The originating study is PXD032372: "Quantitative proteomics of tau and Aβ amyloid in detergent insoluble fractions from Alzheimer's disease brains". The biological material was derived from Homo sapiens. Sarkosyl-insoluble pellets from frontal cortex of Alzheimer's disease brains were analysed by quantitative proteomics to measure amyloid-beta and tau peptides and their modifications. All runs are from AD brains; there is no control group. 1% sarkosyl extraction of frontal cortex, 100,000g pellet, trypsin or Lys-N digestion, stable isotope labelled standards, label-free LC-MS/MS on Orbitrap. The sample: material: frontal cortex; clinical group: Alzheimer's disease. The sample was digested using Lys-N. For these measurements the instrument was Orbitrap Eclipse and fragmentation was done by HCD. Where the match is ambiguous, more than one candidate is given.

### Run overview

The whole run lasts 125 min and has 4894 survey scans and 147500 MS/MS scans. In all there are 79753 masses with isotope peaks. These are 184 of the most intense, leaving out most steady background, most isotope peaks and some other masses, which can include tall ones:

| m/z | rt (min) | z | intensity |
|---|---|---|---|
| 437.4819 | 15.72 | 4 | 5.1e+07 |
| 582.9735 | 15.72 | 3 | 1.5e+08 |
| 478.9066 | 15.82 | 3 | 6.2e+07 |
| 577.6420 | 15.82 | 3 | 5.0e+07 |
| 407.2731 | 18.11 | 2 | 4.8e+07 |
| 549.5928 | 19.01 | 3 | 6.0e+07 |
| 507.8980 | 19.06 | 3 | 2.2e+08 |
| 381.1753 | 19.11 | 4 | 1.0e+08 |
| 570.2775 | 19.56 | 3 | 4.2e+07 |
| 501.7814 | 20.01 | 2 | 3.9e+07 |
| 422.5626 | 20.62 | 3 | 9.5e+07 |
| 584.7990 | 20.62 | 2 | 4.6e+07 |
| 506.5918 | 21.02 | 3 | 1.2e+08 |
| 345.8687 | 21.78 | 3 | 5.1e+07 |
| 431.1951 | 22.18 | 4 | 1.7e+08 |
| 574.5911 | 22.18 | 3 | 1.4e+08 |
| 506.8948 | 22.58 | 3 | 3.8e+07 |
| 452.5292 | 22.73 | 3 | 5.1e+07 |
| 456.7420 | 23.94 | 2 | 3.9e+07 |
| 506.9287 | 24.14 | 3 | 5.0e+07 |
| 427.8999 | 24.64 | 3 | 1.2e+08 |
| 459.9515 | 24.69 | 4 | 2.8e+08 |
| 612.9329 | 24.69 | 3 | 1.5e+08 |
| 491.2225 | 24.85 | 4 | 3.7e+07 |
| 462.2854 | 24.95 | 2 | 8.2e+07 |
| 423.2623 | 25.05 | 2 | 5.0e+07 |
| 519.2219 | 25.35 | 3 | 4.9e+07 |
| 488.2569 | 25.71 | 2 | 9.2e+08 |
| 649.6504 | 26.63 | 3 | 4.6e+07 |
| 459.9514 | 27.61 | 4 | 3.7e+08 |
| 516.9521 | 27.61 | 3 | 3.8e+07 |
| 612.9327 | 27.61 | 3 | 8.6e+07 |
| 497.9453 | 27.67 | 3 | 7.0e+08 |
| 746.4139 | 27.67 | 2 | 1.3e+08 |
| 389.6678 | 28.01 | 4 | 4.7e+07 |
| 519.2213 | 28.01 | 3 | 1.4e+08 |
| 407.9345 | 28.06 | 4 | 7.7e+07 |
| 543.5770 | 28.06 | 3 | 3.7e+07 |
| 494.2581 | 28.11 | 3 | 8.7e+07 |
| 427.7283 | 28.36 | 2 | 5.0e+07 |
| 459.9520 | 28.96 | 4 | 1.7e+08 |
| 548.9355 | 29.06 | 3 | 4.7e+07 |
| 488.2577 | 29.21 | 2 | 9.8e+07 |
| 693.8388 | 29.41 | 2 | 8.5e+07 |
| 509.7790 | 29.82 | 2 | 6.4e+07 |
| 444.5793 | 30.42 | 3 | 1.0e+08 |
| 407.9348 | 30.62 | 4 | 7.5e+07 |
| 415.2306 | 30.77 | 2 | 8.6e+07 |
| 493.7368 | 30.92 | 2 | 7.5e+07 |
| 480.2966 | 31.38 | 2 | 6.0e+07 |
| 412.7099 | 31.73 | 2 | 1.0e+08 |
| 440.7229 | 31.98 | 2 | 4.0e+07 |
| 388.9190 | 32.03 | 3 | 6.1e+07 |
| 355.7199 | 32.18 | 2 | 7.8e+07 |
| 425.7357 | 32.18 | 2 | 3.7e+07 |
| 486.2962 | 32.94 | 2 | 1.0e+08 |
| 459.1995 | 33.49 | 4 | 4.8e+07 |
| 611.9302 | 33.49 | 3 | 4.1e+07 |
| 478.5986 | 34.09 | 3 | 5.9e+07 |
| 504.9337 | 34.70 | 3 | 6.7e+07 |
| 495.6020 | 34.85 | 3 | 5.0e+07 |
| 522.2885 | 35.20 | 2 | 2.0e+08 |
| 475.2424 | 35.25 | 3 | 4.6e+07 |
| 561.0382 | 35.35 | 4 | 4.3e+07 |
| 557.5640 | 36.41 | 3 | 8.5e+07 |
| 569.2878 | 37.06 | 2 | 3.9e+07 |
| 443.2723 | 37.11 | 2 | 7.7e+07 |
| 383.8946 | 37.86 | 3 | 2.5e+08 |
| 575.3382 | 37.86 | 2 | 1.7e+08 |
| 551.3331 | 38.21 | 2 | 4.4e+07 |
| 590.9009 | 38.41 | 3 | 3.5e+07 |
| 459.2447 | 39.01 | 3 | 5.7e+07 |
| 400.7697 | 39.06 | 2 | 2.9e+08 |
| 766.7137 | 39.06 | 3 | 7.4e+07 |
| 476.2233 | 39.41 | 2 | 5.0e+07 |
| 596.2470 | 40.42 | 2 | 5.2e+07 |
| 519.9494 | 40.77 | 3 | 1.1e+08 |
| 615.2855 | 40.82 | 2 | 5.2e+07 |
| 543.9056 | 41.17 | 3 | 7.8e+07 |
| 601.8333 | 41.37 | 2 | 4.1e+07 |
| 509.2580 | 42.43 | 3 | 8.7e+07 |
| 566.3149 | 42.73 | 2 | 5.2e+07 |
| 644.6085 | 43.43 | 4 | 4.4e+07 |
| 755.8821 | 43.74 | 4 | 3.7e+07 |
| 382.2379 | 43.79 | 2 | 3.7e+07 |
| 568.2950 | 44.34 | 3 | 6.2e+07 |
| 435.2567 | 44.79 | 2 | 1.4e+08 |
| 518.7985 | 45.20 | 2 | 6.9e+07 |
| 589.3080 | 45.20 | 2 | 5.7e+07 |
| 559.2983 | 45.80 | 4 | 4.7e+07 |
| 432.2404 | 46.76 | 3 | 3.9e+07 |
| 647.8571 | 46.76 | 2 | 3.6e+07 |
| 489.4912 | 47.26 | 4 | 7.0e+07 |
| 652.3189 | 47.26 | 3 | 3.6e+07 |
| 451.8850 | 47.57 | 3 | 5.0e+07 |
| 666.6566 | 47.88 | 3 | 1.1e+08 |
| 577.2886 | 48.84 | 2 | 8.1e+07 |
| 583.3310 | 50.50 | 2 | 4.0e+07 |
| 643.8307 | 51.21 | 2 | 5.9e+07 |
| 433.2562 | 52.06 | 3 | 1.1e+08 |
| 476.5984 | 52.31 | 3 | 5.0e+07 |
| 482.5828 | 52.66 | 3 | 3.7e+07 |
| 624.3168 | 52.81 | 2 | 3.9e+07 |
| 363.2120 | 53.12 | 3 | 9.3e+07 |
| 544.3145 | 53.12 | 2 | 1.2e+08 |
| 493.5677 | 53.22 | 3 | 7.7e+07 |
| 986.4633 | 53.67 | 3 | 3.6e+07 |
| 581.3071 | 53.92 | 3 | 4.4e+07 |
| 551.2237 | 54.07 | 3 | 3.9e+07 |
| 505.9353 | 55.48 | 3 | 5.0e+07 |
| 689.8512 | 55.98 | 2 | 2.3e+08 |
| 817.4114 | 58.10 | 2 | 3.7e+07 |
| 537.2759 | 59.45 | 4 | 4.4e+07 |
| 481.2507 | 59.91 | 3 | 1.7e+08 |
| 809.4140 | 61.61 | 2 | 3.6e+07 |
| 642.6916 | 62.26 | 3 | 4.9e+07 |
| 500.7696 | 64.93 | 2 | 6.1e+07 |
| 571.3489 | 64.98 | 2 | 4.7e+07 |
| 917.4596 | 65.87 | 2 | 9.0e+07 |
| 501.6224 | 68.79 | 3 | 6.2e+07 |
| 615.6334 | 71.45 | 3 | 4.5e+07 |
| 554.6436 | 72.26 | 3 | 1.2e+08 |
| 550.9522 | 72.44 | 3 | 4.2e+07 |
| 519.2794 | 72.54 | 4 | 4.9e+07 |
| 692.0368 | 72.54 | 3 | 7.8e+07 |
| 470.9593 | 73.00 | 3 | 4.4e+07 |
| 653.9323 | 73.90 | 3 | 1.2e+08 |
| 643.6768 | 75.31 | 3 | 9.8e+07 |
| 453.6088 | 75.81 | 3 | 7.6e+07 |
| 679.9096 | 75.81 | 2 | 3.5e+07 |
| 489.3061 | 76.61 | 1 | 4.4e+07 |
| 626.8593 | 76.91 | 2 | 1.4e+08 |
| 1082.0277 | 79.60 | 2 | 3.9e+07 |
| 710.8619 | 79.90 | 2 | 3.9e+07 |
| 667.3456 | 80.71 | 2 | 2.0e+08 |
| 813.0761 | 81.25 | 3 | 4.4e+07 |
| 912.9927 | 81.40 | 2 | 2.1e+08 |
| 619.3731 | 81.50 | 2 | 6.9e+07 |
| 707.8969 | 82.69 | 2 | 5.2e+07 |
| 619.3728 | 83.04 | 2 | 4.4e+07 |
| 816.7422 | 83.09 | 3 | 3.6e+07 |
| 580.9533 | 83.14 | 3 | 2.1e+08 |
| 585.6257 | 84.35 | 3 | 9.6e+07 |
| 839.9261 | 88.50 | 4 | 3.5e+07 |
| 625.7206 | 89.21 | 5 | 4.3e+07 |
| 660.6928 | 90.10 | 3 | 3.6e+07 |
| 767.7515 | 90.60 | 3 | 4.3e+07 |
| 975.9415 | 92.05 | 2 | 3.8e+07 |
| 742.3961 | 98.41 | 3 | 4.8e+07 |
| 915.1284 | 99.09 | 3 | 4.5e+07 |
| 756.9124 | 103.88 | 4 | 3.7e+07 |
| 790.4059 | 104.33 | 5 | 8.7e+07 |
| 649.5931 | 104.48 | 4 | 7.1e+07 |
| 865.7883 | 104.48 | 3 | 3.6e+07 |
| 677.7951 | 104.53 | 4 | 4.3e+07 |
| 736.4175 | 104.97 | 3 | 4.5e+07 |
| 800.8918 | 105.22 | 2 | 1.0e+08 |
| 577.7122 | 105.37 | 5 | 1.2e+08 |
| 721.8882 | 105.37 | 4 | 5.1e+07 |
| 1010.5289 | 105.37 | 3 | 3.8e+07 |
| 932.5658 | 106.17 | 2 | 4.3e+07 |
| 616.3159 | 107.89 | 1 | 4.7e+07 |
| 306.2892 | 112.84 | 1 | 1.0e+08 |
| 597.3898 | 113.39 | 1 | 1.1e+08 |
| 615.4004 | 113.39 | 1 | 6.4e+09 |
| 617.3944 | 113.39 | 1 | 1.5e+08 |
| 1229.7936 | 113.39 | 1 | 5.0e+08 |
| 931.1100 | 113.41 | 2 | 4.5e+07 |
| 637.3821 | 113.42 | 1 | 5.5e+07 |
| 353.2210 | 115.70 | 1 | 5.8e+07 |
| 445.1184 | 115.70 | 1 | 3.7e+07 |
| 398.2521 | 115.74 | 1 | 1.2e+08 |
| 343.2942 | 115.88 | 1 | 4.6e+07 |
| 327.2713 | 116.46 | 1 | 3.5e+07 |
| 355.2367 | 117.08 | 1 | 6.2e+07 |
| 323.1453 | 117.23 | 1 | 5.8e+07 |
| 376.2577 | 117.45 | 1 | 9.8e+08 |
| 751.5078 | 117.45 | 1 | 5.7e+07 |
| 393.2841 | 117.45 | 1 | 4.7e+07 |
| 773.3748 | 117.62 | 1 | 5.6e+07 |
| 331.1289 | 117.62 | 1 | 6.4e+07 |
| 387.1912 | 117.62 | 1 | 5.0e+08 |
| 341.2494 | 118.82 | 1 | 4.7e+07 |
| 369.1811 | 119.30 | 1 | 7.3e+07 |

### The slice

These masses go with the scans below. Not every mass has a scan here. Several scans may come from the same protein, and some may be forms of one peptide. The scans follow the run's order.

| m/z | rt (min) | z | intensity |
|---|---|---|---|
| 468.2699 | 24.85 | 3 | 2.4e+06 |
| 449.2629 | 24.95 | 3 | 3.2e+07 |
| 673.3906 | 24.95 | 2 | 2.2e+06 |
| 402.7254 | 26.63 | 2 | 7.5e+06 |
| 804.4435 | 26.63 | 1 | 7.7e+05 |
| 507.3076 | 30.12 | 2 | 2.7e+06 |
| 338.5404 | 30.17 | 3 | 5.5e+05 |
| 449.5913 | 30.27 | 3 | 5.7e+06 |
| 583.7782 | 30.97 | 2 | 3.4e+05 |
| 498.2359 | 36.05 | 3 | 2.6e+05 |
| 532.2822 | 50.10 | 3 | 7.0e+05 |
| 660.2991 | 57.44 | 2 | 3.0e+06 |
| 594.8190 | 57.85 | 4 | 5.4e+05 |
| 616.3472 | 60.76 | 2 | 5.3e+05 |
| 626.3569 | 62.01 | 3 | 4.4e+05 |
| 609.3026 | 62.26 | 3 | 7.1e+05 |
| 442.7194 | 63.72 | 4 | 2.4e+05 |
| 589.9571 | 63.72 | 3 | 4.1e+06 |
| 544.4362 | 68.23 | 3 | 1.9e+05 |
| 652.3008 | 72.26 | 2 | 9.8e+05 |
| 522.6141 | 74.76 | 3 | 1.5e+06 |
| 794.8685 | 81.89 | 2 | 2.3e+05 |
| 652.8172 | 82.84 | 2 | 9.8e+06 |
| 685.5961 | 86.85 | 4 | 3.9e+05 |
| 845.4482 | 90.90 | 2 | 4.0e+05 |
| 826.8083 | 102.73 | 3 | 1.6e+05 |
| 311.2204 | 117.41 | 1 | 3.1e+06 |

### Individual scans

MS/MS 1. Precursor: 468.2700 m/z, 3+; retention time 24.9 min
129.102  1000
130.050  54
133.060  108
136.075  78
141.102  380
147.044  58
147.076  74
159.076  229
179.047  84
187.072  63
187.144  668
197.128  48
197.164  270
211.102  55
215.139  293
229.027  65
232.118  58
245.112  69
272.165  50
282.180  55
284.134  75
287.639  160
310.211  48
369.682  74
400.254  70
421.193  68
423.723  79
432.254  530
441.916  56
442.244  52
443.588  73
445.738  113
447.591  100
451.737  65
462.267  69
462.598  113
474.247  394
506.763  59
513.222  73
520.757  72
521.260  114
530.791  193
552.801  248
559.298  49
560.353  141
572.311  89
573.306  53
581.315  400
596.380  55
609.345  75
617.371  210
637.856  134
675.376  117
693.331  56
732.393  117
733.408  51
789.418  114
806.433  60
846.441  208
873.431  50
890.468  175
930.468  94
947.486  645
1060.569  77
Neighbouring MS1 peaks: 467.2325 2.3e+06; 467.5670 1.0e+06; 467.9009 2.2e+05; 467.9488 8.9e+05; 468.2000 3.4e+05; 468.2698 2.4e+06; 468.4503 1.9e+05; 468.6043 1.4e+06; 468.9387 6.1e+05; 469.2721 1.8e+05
Top hit: KITITNDK[Carbamidomethyl]GRLS
ID confidence: 50%
Other possibilities: KITITND[Carbamidomethyl]KGRLS, 25%
Same sequence; the site is what is uncertain.
Fragment ions, assuming the first: y7++ = 423.723 | y4 = 432.254 | precursor-H2O+++ = 462.267 | precursor-NH3+++ = 462.598 | y8++ = 474.247 | y9++ = 530.791 | y10-H2O++ = 572.311 | y10++ = 581.315 | y5 = 617.371 | y11++ = 637.856 | y6 = 732.393 | y7 = 846.441 | y8-NH3 = 930.468 | y8 = 947.486 | y9 = 1060.569

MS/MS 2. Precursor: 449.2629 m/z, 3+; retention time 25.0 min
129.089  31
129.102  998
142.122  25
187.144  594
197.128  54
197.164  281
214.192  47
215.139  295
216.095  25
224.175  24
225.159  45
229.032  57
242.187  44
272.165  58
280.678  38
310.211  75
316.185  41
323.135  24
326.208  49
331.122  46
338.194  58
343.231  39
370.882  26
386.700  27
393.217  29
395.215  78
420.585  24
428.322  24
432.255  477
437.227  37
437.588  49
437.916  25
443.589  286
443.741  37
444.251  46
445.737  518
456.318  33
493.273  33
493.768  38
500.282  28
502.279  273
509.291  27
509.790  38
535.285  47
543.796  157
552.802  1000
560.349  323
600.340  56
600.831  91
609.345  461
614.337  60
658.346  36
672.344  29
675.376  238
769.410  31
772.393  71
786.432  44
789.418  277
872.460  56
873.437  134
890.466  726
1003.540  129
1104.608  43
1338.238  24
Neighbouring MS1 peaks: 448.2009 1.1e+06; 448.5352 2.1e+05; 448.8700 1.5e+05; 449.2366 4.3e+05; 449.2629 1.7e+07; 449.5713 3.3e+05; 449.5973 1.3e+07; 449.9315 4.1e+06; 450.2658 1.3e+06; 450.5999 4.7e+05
Top hit: KITITNDKGRLS
ID confidence: 99%
Other possibilities: none in contention
Fragment ions: internal IT-CO = 187.144 | internal IT-H2O = 197.128 | a2 = 214.192 | internal IT = 215.139 | internal TN = 216.095 | b2-H2O = 224.175 | b2-NH3 = 225.159 | b2 = 242.187 | y5-NH3++ = 272.165 | y5++ = 280.678 | internal TIT = 316.185 | b3-NH3 = 326.208 | internal TND = 331.122 | y6++ = 338.194 | b3 = 343.231 | y7-NH3++ = 386.700 | y7++ = 395.215 | a4 = 428.322 | y4 = 432.255 | y8-NH3++ = 437.227 | precursor-NH3+++ = 443.589 | y8++ = 445.737 | b4 = 456.318 | y9-H2O++ = 493.273 | y9-NH3++ = 493.768 | y9++ = 502.279 | y10-H2O++ = 543.796 | y10++ = 552.802 | y5 = 560.349 | y11-H2O++ = 600.340 | y11-NH3++ = 600.831 | y11++ = 609.345 | y6-NH3 = 658.346 | y6 = 675.376 | b7-NH3 = 769.410 | y7-NH3 = 772.393 | b7 = 786.432 | y7 = 789.418 | y8-H2O = 872.460 | y8-NH3 = 873.437 | y8 = 890.466 | y9 = 1003.540 | y10 = 1104.608

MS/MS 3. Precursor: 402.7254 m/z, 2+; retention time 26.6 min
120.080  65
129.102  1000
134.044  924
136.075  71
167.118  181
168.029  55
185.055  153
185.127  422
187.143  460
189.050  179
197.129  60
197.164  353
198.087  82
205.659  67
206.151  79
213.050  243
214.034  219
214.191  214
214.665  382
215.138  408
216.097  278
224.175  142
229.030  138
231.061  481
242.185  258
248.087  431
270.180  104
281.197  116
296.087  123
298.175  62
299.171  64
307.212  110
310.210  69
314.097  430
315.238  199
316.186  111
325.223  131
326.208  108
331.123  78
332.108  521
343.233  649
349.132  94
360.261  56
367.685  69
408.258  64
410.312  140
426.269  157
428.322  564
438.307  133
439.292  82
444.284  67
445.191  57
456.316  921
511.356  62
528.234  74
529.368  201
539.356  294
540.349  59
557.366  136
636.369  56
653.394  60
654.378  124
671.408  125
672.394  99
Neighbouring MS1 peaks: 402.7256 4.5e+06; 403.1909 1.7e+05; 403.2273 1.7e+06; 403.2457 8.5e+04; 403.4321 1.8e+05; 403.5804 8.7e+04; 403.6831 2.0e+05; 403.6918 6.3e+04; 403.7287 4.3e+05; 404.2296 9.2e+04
Against scan 2, this peptide measures about 541.33 Da lighter. Recurring here: that scan's b2, b3 and b4. Moved by the same mass: scan 2's y6 to 134.044 (y1 here), y7 to 248.087 (y2 here), y8 to 349.132 (y3 here).
Top hit: KITITND
ID confidence: 90%
Other possibilities: none in contention
Fragment ions: y1 = 134.044 | internal IT-CO = 187.143 | internal IT-H2O = 197.129 | internal TN-H2O = 198.087 | a2 = 214.191 | internal IT = 215.138 | internal TN = 216.097 | b2-H2O = 224.175 | y2-NH3 = 231.061 | b2 = 242.185 | y2 = 248.087 | b5-H2O++ = 270.180 | internal TIT-H2O = 298.175 | a3 = 315.238 | internal TIT = 316.186 | b3-H2O = 325.223 | b3-NH3 = 326.208 | y3-H2O = 331.123 | y3-NH3 = 332.108 | b3 = 343.233 | y3 = 349.132 | a4 = 428.322 | b4-H2O = 438.307 | b4-NH3 = 439.292 | y4-NH3 = 445.191 | b4 = 456.316 | a5 = 529.368 | b5-H2O = 539.356 | b5 = 557.366 | b6-H2O = 653.394 | b6-NH3 = 654.378 | b6 = 671.408

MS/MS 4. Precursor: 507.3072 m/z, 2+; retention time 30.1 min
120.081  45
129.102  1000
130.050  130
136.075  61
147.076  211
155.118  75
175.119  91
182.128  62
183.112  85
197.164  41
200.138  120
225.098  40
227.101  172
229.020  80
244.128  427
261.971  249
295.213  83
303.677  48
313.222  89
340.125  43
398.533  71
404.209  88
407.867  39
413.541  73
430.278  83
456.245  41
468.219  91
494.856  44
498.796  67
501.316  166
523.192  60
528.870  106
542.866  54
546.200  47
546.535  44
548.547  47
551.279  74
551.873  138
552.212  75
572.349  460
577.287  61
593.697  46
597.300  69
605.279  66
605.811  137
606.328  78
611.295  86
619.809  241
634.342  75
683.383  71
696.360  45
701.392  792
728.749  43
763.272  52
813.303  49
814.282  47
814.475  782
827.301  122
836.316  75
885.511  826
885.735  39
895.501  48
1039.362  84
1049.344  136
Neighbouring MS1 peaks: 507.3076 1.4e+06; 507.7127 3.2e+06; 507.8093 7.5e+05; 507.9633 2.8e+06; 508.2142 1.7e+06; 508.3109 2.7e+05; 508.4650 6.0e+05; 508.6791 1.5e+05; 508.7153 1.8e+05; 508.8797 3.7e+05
Top hit: KAIEAALAAR
ID confidence: 90%
Other possibilities: KALELRGVQ, 5%
Another sequence also explains some of the peaks.
Fragment ions, assuming the first: y1 = 175.119 | b2-H2O = 182.128 | b2-NH3 = 183.112 | b2 = 200.138 | b3-H2O = 295.213 | b3 = 313.222 | y4 = 430.278 | precursor-NH3++ = 498.796 | y5 = 501.316 | y6 = 572.349 | y7-H2O = 683.383 | y7 = 701.392 | y8 = 814.475 | y9 = 885.511

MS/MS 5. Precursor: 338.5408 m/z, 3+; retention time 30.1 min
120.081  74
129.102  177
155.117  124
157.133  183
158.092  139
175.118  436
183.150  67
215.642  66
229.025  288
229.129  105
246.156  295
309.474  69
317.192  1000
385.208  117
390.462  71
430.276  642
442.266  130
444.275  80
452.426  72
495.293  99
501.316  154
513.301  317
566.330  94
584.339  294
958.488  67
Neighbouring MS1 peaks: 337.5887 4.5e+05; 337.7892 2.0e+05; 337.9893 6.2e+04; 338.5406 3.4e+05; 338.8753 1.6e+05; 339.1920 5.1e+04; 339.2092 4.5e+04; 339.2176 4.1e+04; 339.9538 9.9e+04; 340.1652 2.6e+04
Same neutral mass as scan 4, at another charge and at about the same time. Recurring here: that scan's y1, y4 and y5.
Top hit: KAIEAALAAR
ID confidence: 99%
Other possibilities: none in contention
Fragment ions: y1-NH3 = 158.092 | y1 = 175.118 | y4++ = 215.642 | y2-NH3 = 229.129 | y2 = 246.156 | y3 = 317.192 | internal AIEA = 385.208 | y4 = 430.276 | b4 = 442.266 | b5-H2O = 495.293 | y5 = 501.316 | b5 = 513.301 | b6-H2O = 566.330 | b6 = 584.339

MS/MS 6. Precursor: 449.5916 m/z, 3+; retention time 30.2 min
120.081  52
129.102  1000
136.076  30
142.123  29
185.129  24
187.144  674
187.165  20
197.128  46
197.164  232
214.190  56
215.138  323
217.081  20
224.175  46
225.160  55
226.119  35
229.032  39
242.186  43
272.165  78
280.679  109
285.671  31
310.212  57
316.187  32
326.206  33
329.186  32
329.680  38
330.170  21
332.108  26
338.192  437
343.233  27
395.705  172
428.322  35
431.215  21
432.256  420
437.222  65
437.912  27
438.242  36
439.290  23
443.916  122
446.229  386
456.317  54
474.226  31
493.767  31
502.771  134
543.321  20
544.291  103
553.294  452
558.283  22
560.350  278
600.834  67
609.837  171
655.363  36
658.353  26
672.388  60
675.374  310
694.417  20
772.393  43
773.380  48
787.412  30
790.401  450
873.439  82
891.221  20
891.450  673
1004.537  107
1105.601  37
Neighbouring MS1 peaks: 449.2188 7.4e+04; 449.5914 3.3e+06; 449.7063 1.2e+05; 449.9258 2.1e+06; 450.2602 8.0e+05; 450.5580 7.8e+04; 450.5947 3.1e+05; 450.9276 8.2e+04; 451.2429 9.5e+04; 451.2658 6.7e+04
Compared with scan 2, this peptide measures about 0.99 Da heavier. The peaks in common include scan 2's b2, b3, b4, y4, y5, y5++, y6 and y6++. Moved by the same mass, divided by the ion's charge: scan 2's b7 to 787.412, y7 to 790.401, y7++ to 395.705, y8 to 891.450, y8++ to 446.229.
Top hit: KITITN[Deamidated]DKGRLS
ID confidence: 99%
Other possibilities: none in contention
Fragment ions: internal IT-CO = 187.144 | internal IT-H2O = 197.128 | a2 = 214.190 | internal IT = 215.138 | internal TN[Deamidated] = 217.081 | b2-H2O = 224.175 | b2-NH3 = 225.160 | b2 = 242.186 | y5-NH3++ = 272.165 | y5++ = 280.679 | internal TIT = 316.187 | b3-NH3 = 326.206 | y6-H2O++ = 329.186 | y6-NH3++ = 329.680 | internal TN[Deamidated]D = 332.108 | y6++ = 338.192 | b3 = 343.233 | y7++ = 395.705 | a4 = 428.322 | internal TITN[Deamidated] = 431.215 | y4 = 432.256 | y8-H2O++ = 437.222 | b4-NH3 = 439.290 | precursor-NH3+++ = 443.916 | y8++ = 446.229 | b4 = 456.317 | y9-H2O++ = 493.767 | y9++ = 502.771 | y5-NH3 = 543.321 | y10-H2O++ = 544.291 | y10++ = 553.294 | y5 = 560.350 | y11-H2O++ = 600.834 | y11++ = 609.837 | b6-NH3 = 655.363 | y6-NH3 = 658.353 | b6 = 672.388 | y6 = 675.374 | y7-H2O = 772.393 | y7-NH3 = 773.380 | b7 = 787.412 | y7 = 790.401 | y8-H2O = 873.439 | y8 = 891.450 | y9 = 1004.537

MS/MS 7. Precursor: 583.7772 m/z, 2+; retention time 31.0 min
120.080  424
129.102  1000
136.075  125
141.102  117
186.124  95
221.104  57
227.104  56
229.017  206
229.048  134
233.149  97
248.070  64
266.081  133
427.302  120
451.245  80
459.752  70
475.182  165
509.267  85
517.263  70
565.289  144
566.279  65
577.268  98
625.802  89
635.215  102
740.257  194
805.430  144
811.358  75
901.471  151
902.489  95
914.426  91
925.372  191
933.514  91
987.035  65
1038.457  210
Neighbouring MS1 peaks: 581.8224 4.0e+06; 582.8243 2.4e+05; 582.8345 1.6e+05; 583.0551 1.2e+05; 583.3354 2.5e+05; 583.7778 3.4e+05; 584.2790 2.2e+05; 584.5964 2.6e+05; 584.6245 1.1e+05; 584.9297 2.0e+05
Top hit: KLGKPDFDC[Carbamidomethyl]S
ID confidence: 90%
Other possibilities: none in contention
Fragment ions: Imm-F = 120.080 | y2-H2O = 248.070 | y2 = 266.081 | b4 = 427.302 | b8++ = 451.245 | internal PDFD = 475.182 | internal PDFDC[Carbamidomethyl] = 635.215 | y6 = 740.257 | b8 = 901.471 | y8 = 925.372 | y9 = 1038.457

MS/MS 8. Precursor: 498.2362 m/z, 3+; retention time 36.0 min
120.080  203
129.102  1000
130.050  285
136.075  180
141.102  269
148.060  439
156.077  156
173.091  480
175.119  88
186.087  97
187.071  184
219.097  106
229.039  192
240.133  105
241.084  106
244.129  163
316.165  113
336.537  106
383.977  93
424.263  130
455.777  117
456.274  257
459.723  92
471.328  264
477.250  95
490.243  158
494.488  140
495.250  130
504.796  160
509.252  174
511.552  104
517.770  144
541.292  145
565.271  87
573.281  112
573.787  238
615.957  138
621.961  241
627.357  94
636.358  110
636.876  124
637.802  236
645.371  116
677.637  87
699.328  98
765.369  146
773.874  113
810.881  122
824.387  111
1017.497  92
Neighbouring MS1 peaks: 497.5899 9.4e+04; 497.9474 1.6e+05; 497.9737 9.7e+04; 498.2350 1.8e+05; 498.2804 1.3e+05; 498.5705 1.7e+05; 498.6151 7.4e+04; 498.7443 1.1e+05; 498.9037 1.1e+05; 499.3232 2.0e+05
Top hit: KEDIERM[Oxidation]VQEAE
ID confidence: 90%
Other possibilities: none in contention
Fragment ions: y1-H2O = 130.050 | y1 = 148.060 | y2 = 219.097 | b2-H2O = 240.133 | b7++ = 459.723 | b8++ = 509.252 | b9++ = 573.281 | b10++ = 637.802 | b8 = 1017.497

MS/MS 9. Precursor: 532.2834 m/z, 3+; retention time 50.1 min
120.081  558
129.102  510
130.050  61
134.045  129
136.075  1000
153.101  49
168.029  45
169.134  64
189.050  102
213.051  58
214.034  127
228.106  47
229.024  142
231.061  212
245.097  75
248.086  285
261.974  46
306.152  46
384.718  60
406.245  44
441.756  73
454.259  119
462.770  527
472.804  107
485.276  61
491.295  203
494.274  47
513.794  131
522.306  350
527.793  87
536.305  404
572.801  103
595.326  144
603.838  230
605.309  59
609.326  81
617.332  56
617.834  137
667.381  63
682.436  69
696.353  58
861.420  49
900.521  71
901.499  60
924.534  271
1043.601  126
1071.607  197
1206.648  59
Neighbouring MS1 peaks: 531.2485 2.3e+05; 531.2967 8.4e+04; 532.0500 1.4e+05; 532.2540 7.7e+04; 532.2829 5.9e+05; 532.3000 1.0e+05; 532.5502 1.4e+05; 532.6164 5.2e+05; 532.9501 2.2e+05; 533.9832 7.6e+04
Top hit: KVLRNAAGNFYIND
ID confidence: 90%
Other possibilities: none in contention
Fragment ions: Imm-F = 120.081 | y1 = 134.045 | Imm-Y = 136.075 | y2-NH3 = 231.061 | y2 = 248.086 | b9-NH3++ = 454.259 | b9++ = 462.770 | b10-NH3++ = 527.793 | b10++ = 536.305 | b11-NH3++ = 609.326 | b11++ = 617.834 | b6 = 682.436 | b9 = 924.534 | a10 = 1043.601 | b10 = 1071.607

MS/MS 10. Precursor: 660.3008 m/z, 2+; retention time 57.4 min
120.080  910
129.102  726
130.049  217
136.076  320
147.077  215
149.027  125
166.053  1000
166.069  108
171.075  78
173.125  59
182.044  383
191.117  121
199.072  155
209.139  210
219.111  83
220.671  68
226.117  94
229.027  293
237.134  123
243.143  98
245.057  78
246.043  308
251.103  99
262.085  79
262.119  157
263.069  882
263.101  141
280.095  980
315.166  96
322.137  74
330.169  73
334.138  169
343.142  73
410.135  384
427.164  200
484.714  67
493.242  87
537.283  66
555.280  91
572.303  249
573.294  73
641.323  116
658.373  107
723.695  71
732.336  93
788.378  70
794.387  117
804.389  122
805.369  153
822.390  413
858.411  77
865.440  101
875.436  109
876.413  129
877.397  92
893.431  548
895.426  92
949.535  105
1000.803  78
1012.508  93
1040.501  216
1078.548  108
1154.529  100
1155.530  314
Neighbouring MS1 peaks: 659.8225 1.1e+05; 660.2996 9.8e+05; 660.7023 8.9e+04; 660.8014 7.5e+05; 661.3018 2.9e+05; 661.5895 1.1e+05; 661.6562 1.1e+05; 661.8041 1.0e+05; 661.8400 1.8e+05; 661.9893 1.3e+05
Top hit: KNSLESYAFNM[Oxidation]
ID confidence: 99%
Other possibilities: none in contention
Fragment ions: Imm-F = 120.080 | Imm-Y = 136.076 | y1 = 166.053 | internal AF-CO = 191.117 | internal AF = 219.111 | b2-NH3 = 226.117 | b2 = 243.143 | internal SY = 251.103 | y2-H2O = 262.085 | internal FN = 262.119 | y2-NH3 = 263.069 | y2 = 280.095 | internal NSL = 315.166 | internal SYA = 322.137 | b6++ = 330.169 | y3-NH3 = 410.135 | y3 = 427.164 | b5-NH3 = 555.280 | b5 = 572.303 | b6-H2O = 641.323 | b7-H2O = 804.389 | b7-NH3 = 805.369 | b7 = 822.390 | a8 = 865.440 | b8-H2O = 875.436 | b8-NH3 = 876.413 | b8 = 893.431 | a9 = 1012.508 | b9 = 1040.501 | b10 = 1154.529

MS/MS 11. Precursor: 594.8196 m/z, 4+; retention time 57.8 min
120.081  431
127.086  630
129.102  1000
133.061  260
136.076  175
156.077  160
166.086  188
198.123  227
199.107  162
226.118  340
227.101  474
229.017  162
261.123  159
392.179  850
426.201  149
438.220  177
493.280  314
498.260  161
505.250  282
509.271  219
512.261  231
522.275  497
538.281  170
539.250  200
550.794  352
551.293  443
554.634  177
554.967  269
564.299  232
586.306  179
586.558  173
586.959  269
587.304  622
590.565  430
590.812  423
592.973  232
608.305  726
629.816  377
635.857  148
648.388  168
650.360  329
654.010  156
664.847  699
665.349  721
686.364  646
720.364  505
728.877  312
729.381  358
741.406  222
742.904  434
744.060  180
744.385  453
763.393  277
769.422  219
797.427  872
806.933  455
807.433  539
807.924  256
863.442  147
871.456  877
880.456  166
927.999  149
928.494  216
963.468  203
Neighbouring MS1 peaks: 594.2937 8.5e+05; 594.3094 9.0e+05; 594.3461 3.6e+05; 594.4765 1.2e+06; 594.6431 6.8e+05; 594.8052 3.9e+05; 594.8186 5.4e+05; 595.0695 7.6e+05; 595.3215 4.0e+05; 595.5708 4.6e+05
Top hit: KQQHIEQLLAERDLERAEVA
ID confidence: 90%
Other possibilities: none in contention
Fragment ions: b2-H2O++ = 120.081 | b7-NH3++ = 438.220 | b4-NH3 = 505.250 | b4 = 522.275 | precursor-NH3++++ = 590.565 | precursor-NH3++++ iso1 = 590.812 | y11++ = 629.816 | y12++ = 686.364 | y13++ = 742.904 | y7-H2O = 769.422 | y14++ = 806.933 | y14++ iso1 = 807.433 | y15++ = 871.456 | y16++ = 927.999 | y16++ iso1 = 928.494

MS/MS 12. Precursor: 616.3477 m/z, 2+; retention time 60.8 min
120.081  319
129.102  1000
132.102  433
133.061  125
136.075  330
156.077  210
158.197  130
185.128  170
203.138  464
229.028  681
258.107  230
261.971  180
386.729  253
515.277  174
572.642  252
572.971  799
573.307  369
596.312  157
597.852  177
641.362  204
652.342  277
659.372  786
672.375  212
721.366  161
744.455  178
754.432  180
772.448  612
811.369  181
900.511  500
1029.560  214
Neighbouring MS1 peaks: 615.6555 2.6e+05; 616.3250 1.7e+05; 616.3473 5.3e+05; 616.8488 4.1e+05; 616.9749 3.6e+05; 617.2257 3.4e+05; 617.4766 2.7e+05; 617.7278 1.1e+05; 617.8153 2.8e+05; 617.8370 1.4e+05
Top hit: KISGTTALQEAL
ID confidence: 90%
Other possibilities: none in contention
Fragment ions: y1 = 132.102 | y2-H2O = 185.128 | y2 = 203.138 | b8++ = 386.729 | b10++ = 515.277 | b7-H2O = 641.362 | b7 = 659.372 | a8 = 744.455 | b8-H2O = 754.432 | b8 = 772.448 | b9 = 900.511 | b10 = 1029.560

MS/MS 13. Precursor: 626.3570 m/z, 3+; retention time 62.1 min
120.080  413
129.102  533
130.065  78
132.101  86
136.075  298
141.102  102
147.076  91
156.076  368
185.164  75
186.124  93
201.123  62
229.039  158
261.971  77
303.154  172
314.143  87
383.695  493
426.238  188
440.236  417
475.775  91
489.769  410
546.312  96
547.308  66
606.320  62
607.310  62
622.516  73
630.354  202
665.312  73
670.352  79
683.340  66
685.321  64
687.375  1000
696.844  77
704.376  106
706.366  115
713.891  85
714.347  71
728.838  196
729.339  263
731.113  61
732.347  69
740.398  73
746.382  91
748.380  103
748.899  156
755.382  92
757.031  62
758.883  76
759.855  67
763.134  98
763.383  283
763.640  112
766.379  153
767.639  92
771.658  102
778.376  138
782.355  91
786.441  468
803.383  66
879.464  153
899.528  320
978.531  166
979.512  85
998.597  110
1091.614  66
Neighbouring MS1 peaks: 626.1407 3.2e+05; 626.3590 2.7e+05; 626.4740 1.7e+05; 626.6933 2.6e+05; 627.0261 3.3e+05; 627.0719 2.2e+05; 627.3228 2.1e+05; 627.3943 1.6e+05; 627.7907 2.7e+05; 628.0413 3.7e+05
Top hit: KSQIH[Carbamidomethyl]DIVLVGGSTRIP
ID confidence: 20%
Other possibilities: KSQIHD[Carbamidomethyl]IVLVGGSTRIP, 10%
Same sequence; the site is what is uncertain.
Fragment ions, assuming the first: b6++ = 383.695 | b7++ = 440.236 | b8++ = 489.769 | b9++ = 546.312 | y6 = 630.354 | y7-NH3 = 670.352 | y7 = 687.375 | b6 = 766.379 | y8 = 786.441 | b7 = 879.464 | y9 = 899.528 | b8 = 978.531 | y10 = 998.597 | b9 = 1091.614

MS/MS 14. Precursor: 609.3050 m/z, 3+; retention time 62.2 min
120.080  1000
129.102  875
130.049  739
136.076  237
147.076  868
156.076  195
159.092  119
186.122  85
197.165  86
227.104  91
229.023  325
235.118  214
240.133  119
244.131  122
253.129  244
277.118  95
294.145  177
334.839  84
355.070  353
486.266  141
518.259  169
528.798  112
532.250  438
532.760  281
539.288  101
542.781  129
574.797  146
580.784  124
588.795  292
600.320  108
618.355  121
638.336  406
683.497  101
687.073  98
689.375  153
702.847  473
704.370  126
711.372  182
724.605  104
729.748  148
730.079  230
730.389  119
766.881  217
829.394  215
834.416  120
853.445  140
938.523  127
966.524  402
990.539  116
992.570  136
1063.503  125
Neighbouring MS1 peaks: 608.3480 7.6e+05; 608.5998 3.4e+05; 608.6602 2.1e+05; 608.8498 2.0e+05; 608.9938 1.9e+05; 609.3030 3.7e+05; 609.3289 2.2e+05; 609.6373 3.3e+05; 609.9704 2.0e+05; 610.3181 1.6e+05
Top hit: KELAEEEPHLVEQFQ
ID confidence: 99%
Other possibilities: none in contention
Fragment ions: Imm-F = 120.080 | y1-NH3 = 130.049 | y1 = 147.076 | internal EP = 227.104 | internal PH = 235.118 | b2-H2O = 240.133 | y2-NH3 = 277.118 | y2 = 294.145 | b9++ = 532.250 | b10++ = 588.795 | b11++ = 638.336 | b12++ = 702.847 | internal PHLVEQ = 704.370 | b13++ = 766.881 | b7 = 829.394 | b9 = 1063.503

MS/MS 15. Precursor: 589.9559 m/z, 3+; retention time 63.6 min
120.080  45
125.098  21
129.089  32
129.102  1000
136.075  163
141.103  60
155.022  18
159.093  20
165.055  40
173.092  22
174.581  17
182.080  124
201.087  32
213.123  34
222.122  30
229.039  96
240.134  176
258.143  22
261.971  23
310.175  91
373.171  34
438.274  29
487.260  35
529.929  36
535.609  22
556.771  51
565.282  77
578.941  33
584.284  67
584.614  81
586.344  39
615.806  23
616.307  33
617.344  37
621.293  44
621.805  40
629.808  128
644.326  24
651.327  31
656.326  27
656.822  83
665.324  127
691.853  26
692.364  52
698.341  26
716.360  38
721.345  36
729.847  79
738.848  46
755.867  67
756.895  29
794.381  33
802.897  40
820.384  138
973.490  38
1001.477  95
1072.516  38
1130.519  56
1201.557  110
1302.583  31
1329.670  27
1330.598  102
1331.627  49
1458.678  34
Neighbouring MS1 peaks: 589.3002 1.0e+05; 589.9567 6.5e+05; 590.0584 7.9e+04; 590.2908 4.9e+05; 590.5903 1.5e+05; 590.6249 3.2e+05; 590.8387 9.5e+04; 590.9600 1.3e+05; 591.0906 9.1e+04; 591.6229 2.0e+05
Top hit: KEDIERMVQEAEKY
ID confidence: 99%
Other possibilities: none in contention
Fragment ions: Imm-Y = 136.075 | y1 = 182.080 | b2-H2O = 240.134 | b2 = 258.143 | y2 = 310.175 | b3 = 373.171 | b9-NH3++ = 556.771 | b9++ = 565.282 | precursor-NH3+++ = 584.284 | precursor-NH3+++ iso1 = 584.614 | y5-H2O = 621.293 | b10++ = 629.808 | b11-H2O++ = 656.326 | b11++ = 665.324 | y11++ = 698.341 | b12++ = 729.847 | y12++ = 755.867 | y13++ = 820.384 | b12 = 1458.678

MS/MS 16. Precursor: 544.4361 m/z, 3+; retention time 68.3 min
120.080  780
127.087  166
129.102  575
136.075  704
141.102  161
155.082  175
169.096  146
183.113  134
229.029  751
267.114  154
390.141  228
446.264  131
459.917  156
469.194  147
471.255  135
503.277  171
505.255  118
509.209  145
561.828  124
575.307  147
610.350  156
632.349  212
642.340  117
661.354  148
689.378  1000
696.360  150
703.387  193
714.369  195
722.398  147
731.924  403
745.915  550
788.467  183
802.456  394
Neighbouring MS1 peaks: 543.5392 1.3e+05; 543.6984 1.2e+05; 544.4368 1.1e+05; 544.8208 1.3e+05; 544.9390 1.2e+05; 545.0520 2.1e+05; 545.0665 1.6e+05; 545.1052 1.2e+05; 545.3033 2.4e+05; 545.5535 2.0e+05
Top hit: unassigned

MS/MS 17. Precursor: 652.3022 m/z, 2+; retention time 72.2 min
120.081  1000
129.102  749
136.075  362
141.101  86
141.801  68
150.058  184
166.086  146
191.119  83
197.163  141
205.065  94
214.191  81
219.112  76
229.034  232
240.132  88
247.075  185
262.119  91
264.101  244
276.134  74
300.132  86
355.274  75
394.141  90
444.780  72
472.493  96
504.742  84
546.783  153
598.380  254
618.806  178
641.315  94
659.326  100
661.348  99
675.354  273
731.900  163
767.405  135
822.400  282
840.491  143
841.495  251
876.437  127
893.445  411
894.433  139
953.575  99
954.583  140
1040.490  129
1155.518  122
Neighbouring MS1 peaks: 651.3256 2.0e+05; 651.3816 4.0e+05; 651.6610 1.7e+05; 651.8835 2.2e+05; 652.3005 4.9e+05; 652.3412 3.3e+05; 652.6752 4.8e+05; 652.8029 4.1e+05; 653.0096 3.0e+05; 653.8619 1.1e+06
Relative to scan 10, this peptide measures about 16.00 Da lighter. The peaks in common include that scan's b7, b8 and b9. Moved by the same mass: that scan's y1 to 150.058, y2 to 264.101.
Top hit: KNSLESYAFNM
ID confidence: 99%
Other possibilities: none in contention
Fragment ions: Imm-F = 120.081 | Imm-Y = 136.075 | y1 = 150.058 | y2-NH3 = 247.075 | y2 = 264.101 | y3-NH3 = 394.141 | b6-H2O = 641.315 | b6 = 659.326 | b7 = 822.400 | b8 = 893.445 | b9 = 1040.490

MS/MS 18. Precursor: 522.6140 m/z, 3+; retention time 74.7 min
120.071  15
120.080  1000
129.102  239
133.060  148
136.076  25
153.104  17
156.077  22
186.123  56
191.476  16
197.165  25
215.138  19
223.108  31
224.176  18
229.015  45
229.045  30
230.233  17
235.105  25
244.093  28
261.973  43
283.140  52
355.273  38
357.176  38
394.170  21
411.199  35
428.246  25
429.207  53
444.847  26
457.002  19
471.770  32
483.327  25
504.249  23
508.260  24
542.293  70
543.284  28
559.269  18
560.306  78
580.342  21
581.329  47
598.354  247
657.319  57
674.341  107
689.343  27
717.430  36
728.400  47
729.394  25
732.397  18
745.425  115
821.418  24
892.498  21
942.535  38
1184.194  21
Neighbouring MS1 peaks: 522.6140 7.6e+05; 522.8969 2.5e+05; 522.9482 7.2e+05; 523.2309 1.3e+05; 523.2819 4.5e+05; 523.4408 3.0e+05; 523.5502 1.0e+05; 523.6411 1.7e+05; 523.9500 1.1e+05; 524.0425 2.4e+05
Top hit: KLLQDFFNGKELN
ID confidence: 99%
Other possibilities: none in contention
Fragment ions: Imm-F = 120.080 | y1 = 133.060 | internal GK = 186.123 | b2-H2O = 224.176 | internal QD = 244.093 | b3 = 355.273 | y3-H2O = 357.176 | internal NGKE = 429.207 | b4 = 483.327 | internal LQDF = 504.249 | y5-H2O = 542.293 | y5-NH3 = 543.284 | y5 = 560.306 | b5-H2O = 580.342 | b5-NH3 = 581.329 | b5 = 598.354 | y6-NH3 = 657.319 | y6 = 674.341 | a6 = 717.430 | b6-NH3 = 728.400 | b6 = 745.425 | y7 = 821.418 | b7 = 892.498

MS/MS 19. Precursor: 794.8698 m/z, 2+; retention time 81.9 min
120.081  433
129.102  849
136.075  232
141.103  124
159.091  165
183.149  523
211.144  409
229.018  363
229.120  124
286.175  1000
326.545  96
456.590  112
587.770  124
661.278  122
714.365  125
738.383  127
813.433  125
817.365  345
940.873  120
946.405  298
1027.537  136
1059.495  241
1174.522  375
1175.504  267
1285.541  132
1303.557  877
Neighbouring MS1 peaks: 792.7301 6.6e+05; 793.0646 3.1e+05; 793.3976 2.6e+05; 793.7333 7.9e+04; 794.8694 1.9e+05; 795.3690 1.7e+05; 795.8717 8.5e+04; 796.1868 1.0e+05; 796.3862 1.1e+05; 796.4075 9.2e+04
Top hit: KGEWC[Carbamidomethyl]GVELDEPLG
ID confidence: 90%
Other possibilities: none in contention
Fragment ions: Imm-W = 159.091 | internal PL-CO = 183.149 | internal PL = 211.144 | internal VE = 229.120 | y3 = 286.175 | b10++ = 587.770 | b5 = 661.278 | b7 = 817.365 | b8 = 946.405 | b9 = 1059.495 | b10 = 1174.522 | b11-H2O = 1285.541 | b11 = 1303.557

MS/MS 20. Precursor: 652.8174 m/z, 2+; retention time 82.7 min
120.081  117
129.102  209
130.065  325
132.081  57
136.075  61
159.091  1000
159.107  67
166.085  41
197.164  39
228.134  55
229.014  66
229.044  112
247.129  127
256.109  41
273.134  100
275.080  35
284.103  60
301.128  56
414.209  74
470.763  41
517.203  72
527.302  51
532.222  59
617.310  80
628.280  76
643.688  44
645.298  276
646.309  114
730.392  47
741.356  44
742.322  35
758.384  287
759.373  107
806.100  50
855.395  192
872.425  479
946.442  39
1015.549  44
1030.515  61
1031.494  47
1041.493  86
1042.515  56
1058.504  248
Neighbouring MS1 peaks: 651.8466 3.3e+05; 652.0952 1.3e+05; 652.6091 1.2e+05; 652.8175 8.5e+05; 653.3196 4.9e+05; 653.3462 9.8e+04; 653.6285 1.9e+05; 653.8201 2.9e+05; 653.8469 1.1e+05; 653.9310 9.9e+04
Top hit: KC[Carbamidomethyl]NEIINWLD
ID confidence: 90%
Other possibilities: KC[Carbamidomethyl]QEVINWLD, 10%
Another sequence also explains some of the peaks.
Fragment ions, assuming the first: Imm-W = 159.091 | internal IN = 228.134 | y2 = 247.129 | internal NW-CO = 273.134 | internal C[Carbamidomethyl]N = 275.080 | internal NW = 301.128 | internal INW = 414.209 | internal C[Carbamidomethyl]NEI = 517.203 | b4 = 532.222 | b5-NH3 = 628.280 | b5 = 645.298 | a6 = 730.392 | b6-NH3 = 741.356 | b6 = 758.384 | b7-NH3 = 855.395 | b7 = 872.425 | a8 = 1030.515 | b8-NH3 = 1041.493 | b8 = 1058.504

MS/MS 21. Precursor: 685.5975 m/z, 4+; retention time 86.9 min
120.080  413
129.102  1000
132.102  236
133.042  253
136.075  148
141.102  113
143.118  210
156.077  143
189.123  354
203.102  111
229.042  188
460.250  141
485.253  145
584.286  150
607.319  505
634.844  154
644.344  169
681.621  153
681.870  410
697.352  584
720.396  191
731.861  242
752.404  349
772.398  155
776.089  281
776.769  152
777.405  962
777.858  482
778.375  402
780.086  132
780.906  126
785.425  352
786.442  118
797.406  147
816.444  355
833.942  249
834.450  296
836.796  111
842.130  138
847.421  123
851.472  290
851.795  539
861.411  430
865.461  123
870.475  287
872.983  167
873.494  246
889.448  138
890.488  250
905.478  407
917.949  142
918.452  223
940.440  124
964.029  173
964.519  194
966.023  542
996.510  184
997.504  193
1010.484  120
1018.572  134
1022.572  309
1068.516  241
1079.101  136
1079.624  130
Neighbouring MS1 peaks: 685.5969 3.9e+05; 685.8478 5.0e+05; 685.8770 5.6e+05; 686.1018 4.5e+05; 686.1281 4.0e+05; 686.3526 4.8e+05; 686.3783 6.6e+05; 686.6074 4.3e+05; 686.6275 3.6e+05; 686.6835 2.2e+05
Top hit: KNDGAVGGVRYFEC[Carbamidomethyl]PALQGIFTRPS
ID confidence: 90%
Other possibilities: none in contention
Fragment ions: Imm-F = 120.080 | Imm-C(cam) = 133.042 | Imm-Y = 136.075 | y2 = 203.102 | y4 = 460.250 | y5 = 607.319 | b13++ = 697.352 | y6 = 720.396 | b16++ = 861.411 | y8 = 905.478 | b17++ = 917.949 | b17++ iso1 = 918.452 | b19++ = 1010.484 | y9 = 1018.572

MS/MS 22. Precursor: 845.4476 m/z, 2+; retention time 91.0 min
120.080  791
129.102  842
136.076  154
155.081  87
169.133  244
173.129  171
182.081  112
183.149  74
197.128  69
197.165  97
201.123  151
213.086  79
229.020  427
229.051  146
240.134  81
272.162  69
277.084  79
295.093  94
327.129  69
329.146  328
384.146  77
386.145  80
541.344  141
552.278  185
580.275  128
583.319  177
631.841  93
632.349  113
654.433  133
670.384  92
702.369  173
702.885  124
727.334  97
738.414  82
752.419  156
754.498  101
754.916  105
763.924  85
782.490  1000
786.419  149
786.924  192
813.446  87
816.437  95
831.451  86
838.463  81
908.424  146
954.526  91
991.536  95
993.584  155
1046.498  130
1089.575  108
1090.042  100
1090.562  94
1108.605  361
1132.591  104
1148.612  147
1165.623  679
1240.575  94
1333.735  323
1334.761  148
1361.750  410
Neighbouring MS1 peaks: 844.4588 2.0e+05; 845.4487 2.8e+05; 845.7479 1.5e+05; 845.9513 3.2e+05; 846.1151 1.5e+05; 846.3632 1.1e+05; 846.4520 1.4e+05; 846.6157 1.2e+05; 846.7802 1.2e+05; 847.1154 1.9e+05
Top hit: SIALRIQPNDGPVFY
ID confidence: 99%
Other possibilities: none in contention
Fragment ions: Imm-F = 120.080 | Imm-Y = 136.076 | internal GP = 155.081 | internal PV-CO = 169.133 | a2 = 173.129 | y1 = 182.081 | internal PV = 197.128 | b2 = 201.123 | b3 = 272.162 | internal PND = 327.129 | y2 = 329.146 | b5 = 541.344 | internal PNDGPV = 580.275 | b11++ = 583.319 | b12++ = 631.841 | b12++ iso1 = 632.349 | b6 = 654.433 | a7 = 754.498 | b14++ = 754.916 | b7 = 782.490 | y8 = 908.424 | b9 = 993.584 | b10 = 1108.605 | b11-NH3 = 1148.612 | b11 = 1165.623 | b13 = 1361.750

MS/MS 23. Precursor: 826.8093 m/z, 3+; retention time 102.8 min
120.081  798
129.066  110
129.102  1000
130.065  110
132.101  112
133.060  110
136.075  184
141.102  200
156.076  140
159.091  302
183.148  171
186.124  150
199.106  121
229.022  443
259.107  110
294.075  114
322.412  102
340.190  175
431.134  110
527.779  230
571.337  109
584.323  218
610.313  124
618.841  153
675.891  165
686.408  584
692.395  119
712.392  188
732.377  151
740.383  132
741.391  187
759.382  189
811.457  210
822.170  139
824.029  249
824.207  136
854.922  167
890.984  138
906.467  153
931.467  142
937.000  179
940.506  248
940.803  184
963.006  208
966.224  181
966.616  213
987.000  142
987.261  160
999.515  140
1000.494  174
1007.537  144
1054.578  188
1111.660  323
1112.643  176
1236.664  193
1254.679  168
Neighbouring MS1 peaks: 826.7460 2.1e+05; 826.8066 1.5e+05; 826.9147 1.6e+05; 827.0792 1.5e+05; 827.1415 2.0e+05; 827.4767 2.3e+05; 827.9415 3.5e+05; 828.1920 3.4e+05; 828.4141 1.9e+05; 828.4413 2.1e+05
Top hit: [Carbamidomethyl]-KPSTLQVENISIGGVLVPLELKS
ID confidence: 25%
Other possibilities: K[Carbamidomethyl]PSTLQVENISIGGVLVPLELKS, 5%
Same sequence; the site is what is uncertain.
Fragment ions, assuming the first: b1 = 186.124 | b9++ = 527.779 | y5-H2O = 571.337 | b10++ = 584.323 | b11-H2O++ = 618.841 | y6 = 686.408 | b6 = 712.392 | b14++ = 741.391 | b7 = 811.457 | b8 = 940.506 | y11 = 1111.660 | b11-H2O = 1236.664 | b11 = 1254.679

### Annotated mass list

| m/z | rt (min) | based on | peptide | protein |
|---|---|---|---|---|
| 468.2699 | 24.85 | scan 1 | KITITNDK[Carbamidomethyl]GRLS (only a guess) | HSPA8 (or a close relative), if the peptide is right |
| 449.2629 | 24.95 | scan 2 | KITITNDKGRLS | HSPA8 (or a close relative) |
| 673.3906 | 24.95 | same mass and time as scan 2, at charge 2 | KITITNDKGRLS | HSPA8 (or a close relative) |
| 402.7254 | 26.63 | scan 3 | KITITND | HSPA8 (or a close relative) |
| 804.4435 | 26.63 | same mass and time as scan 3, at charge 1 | KITITND | HSPA8 (or a close relative) |
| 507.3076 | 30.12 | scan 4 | KAIEAALAAR | ALDH4A1 |
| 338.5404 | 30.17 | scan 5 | KAIEAALAAR | ALDH4A1 |
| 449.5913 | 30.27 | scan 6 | KITITN[Deamidated]DKGRLS | HSPA8 (or a close relative) |
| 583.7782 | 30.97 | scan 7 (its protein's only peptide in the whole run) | KLGKPDFDC[Carbamidomethyl]S | GFER (rests on one peptide) |
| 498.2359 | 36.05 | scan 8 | KEDIERM[Oxidation]VQEAE | HSPA8 |
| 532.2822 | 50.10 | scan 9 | KVLRNAAGNFYIND | ALDH4A1 |
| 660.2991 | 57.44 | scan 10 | KNSLESYAFNM[Oxidation] | HSPA8 |
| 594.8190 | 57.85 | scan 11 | KQQHIEQLLAERDLERAEVA | CLIP2 (or a close relative) |
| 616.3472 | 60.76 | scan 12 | KISGTTALQEAL | CLIP2 (or a close relative) |
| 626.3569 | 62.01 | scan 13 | KSQIH[Carbamidomethyl]DIVLVGGSTRIP (only a guess) | HSPA8, if the peptide is right |
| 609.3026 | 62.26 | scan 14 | KELAEEEPHLVEQFQ | PEX19 |
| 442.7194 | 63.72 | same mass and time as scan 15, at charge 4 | KEDIERMVQEAEKY | HSPA8 |
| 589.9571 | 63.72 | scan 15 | KEDIERMVQEAEKY | HSPA8 |
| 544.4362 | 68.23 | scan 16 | not assigned | - |
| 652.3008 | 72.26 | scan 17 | KNSLESYAFNM | HSPA8 |
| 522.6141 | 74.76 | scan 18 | KLLQDFFNGKELN | HSPA8 (or a close relative) |
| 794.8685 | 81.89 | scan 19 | KGEWC[Carbamidomethyl]GVELDEPLG | CLIP2 (or a close relative) |
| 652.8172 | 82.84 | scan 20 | KC[Carbamidomethyl]NEIINWLD | HSPA8 |
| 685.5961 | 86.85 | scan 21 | KNDGAVGGVRYFEC[Carbamidomethyl]PALQGIFTRPS | CLIP2 |
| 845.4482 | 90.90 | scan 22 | SIALRIQPNDGPVFY | CNRIP1 |
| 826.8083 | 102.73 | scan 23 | [Carbamidomethyl]-KPSTLQVENISIGGVLVPLELKS (only a guess) | CNRIP1, if the peptide is right |
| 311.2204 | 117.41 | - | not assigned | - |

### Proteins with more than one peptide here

- Scans 2, 3, 6, 8, 10, 15, 17, 18 and 20: 7 peptides of Heat shock cognate 71 kDa protein (HSPA8, P11142). These scans cover residues 348-360, 500-525, 539-549 and 573-582 of its 646 residues. 3 of the peptides could also come from a close relative. Scans 1 and 13 may belong here too.
- Scans 4, 5 and 9: 2 peptides of Delta-1-pyrroline-5-carboxylate dehydrogenase, mitochondrial (ALDH4A1, P30038). These scans cover residues 104-113 and 495-508 of its 563 residues.
- Scans 11, 12, 19 and 21: 4 peptides of CAP-Gly domain-containing linker protein 2 (CLIP2, Q9UDT6). These scans cover residues 119-143, 245-258, 350-361 and 364-383 of its 1046 residues. 3 of the peptides could also come from a close relative.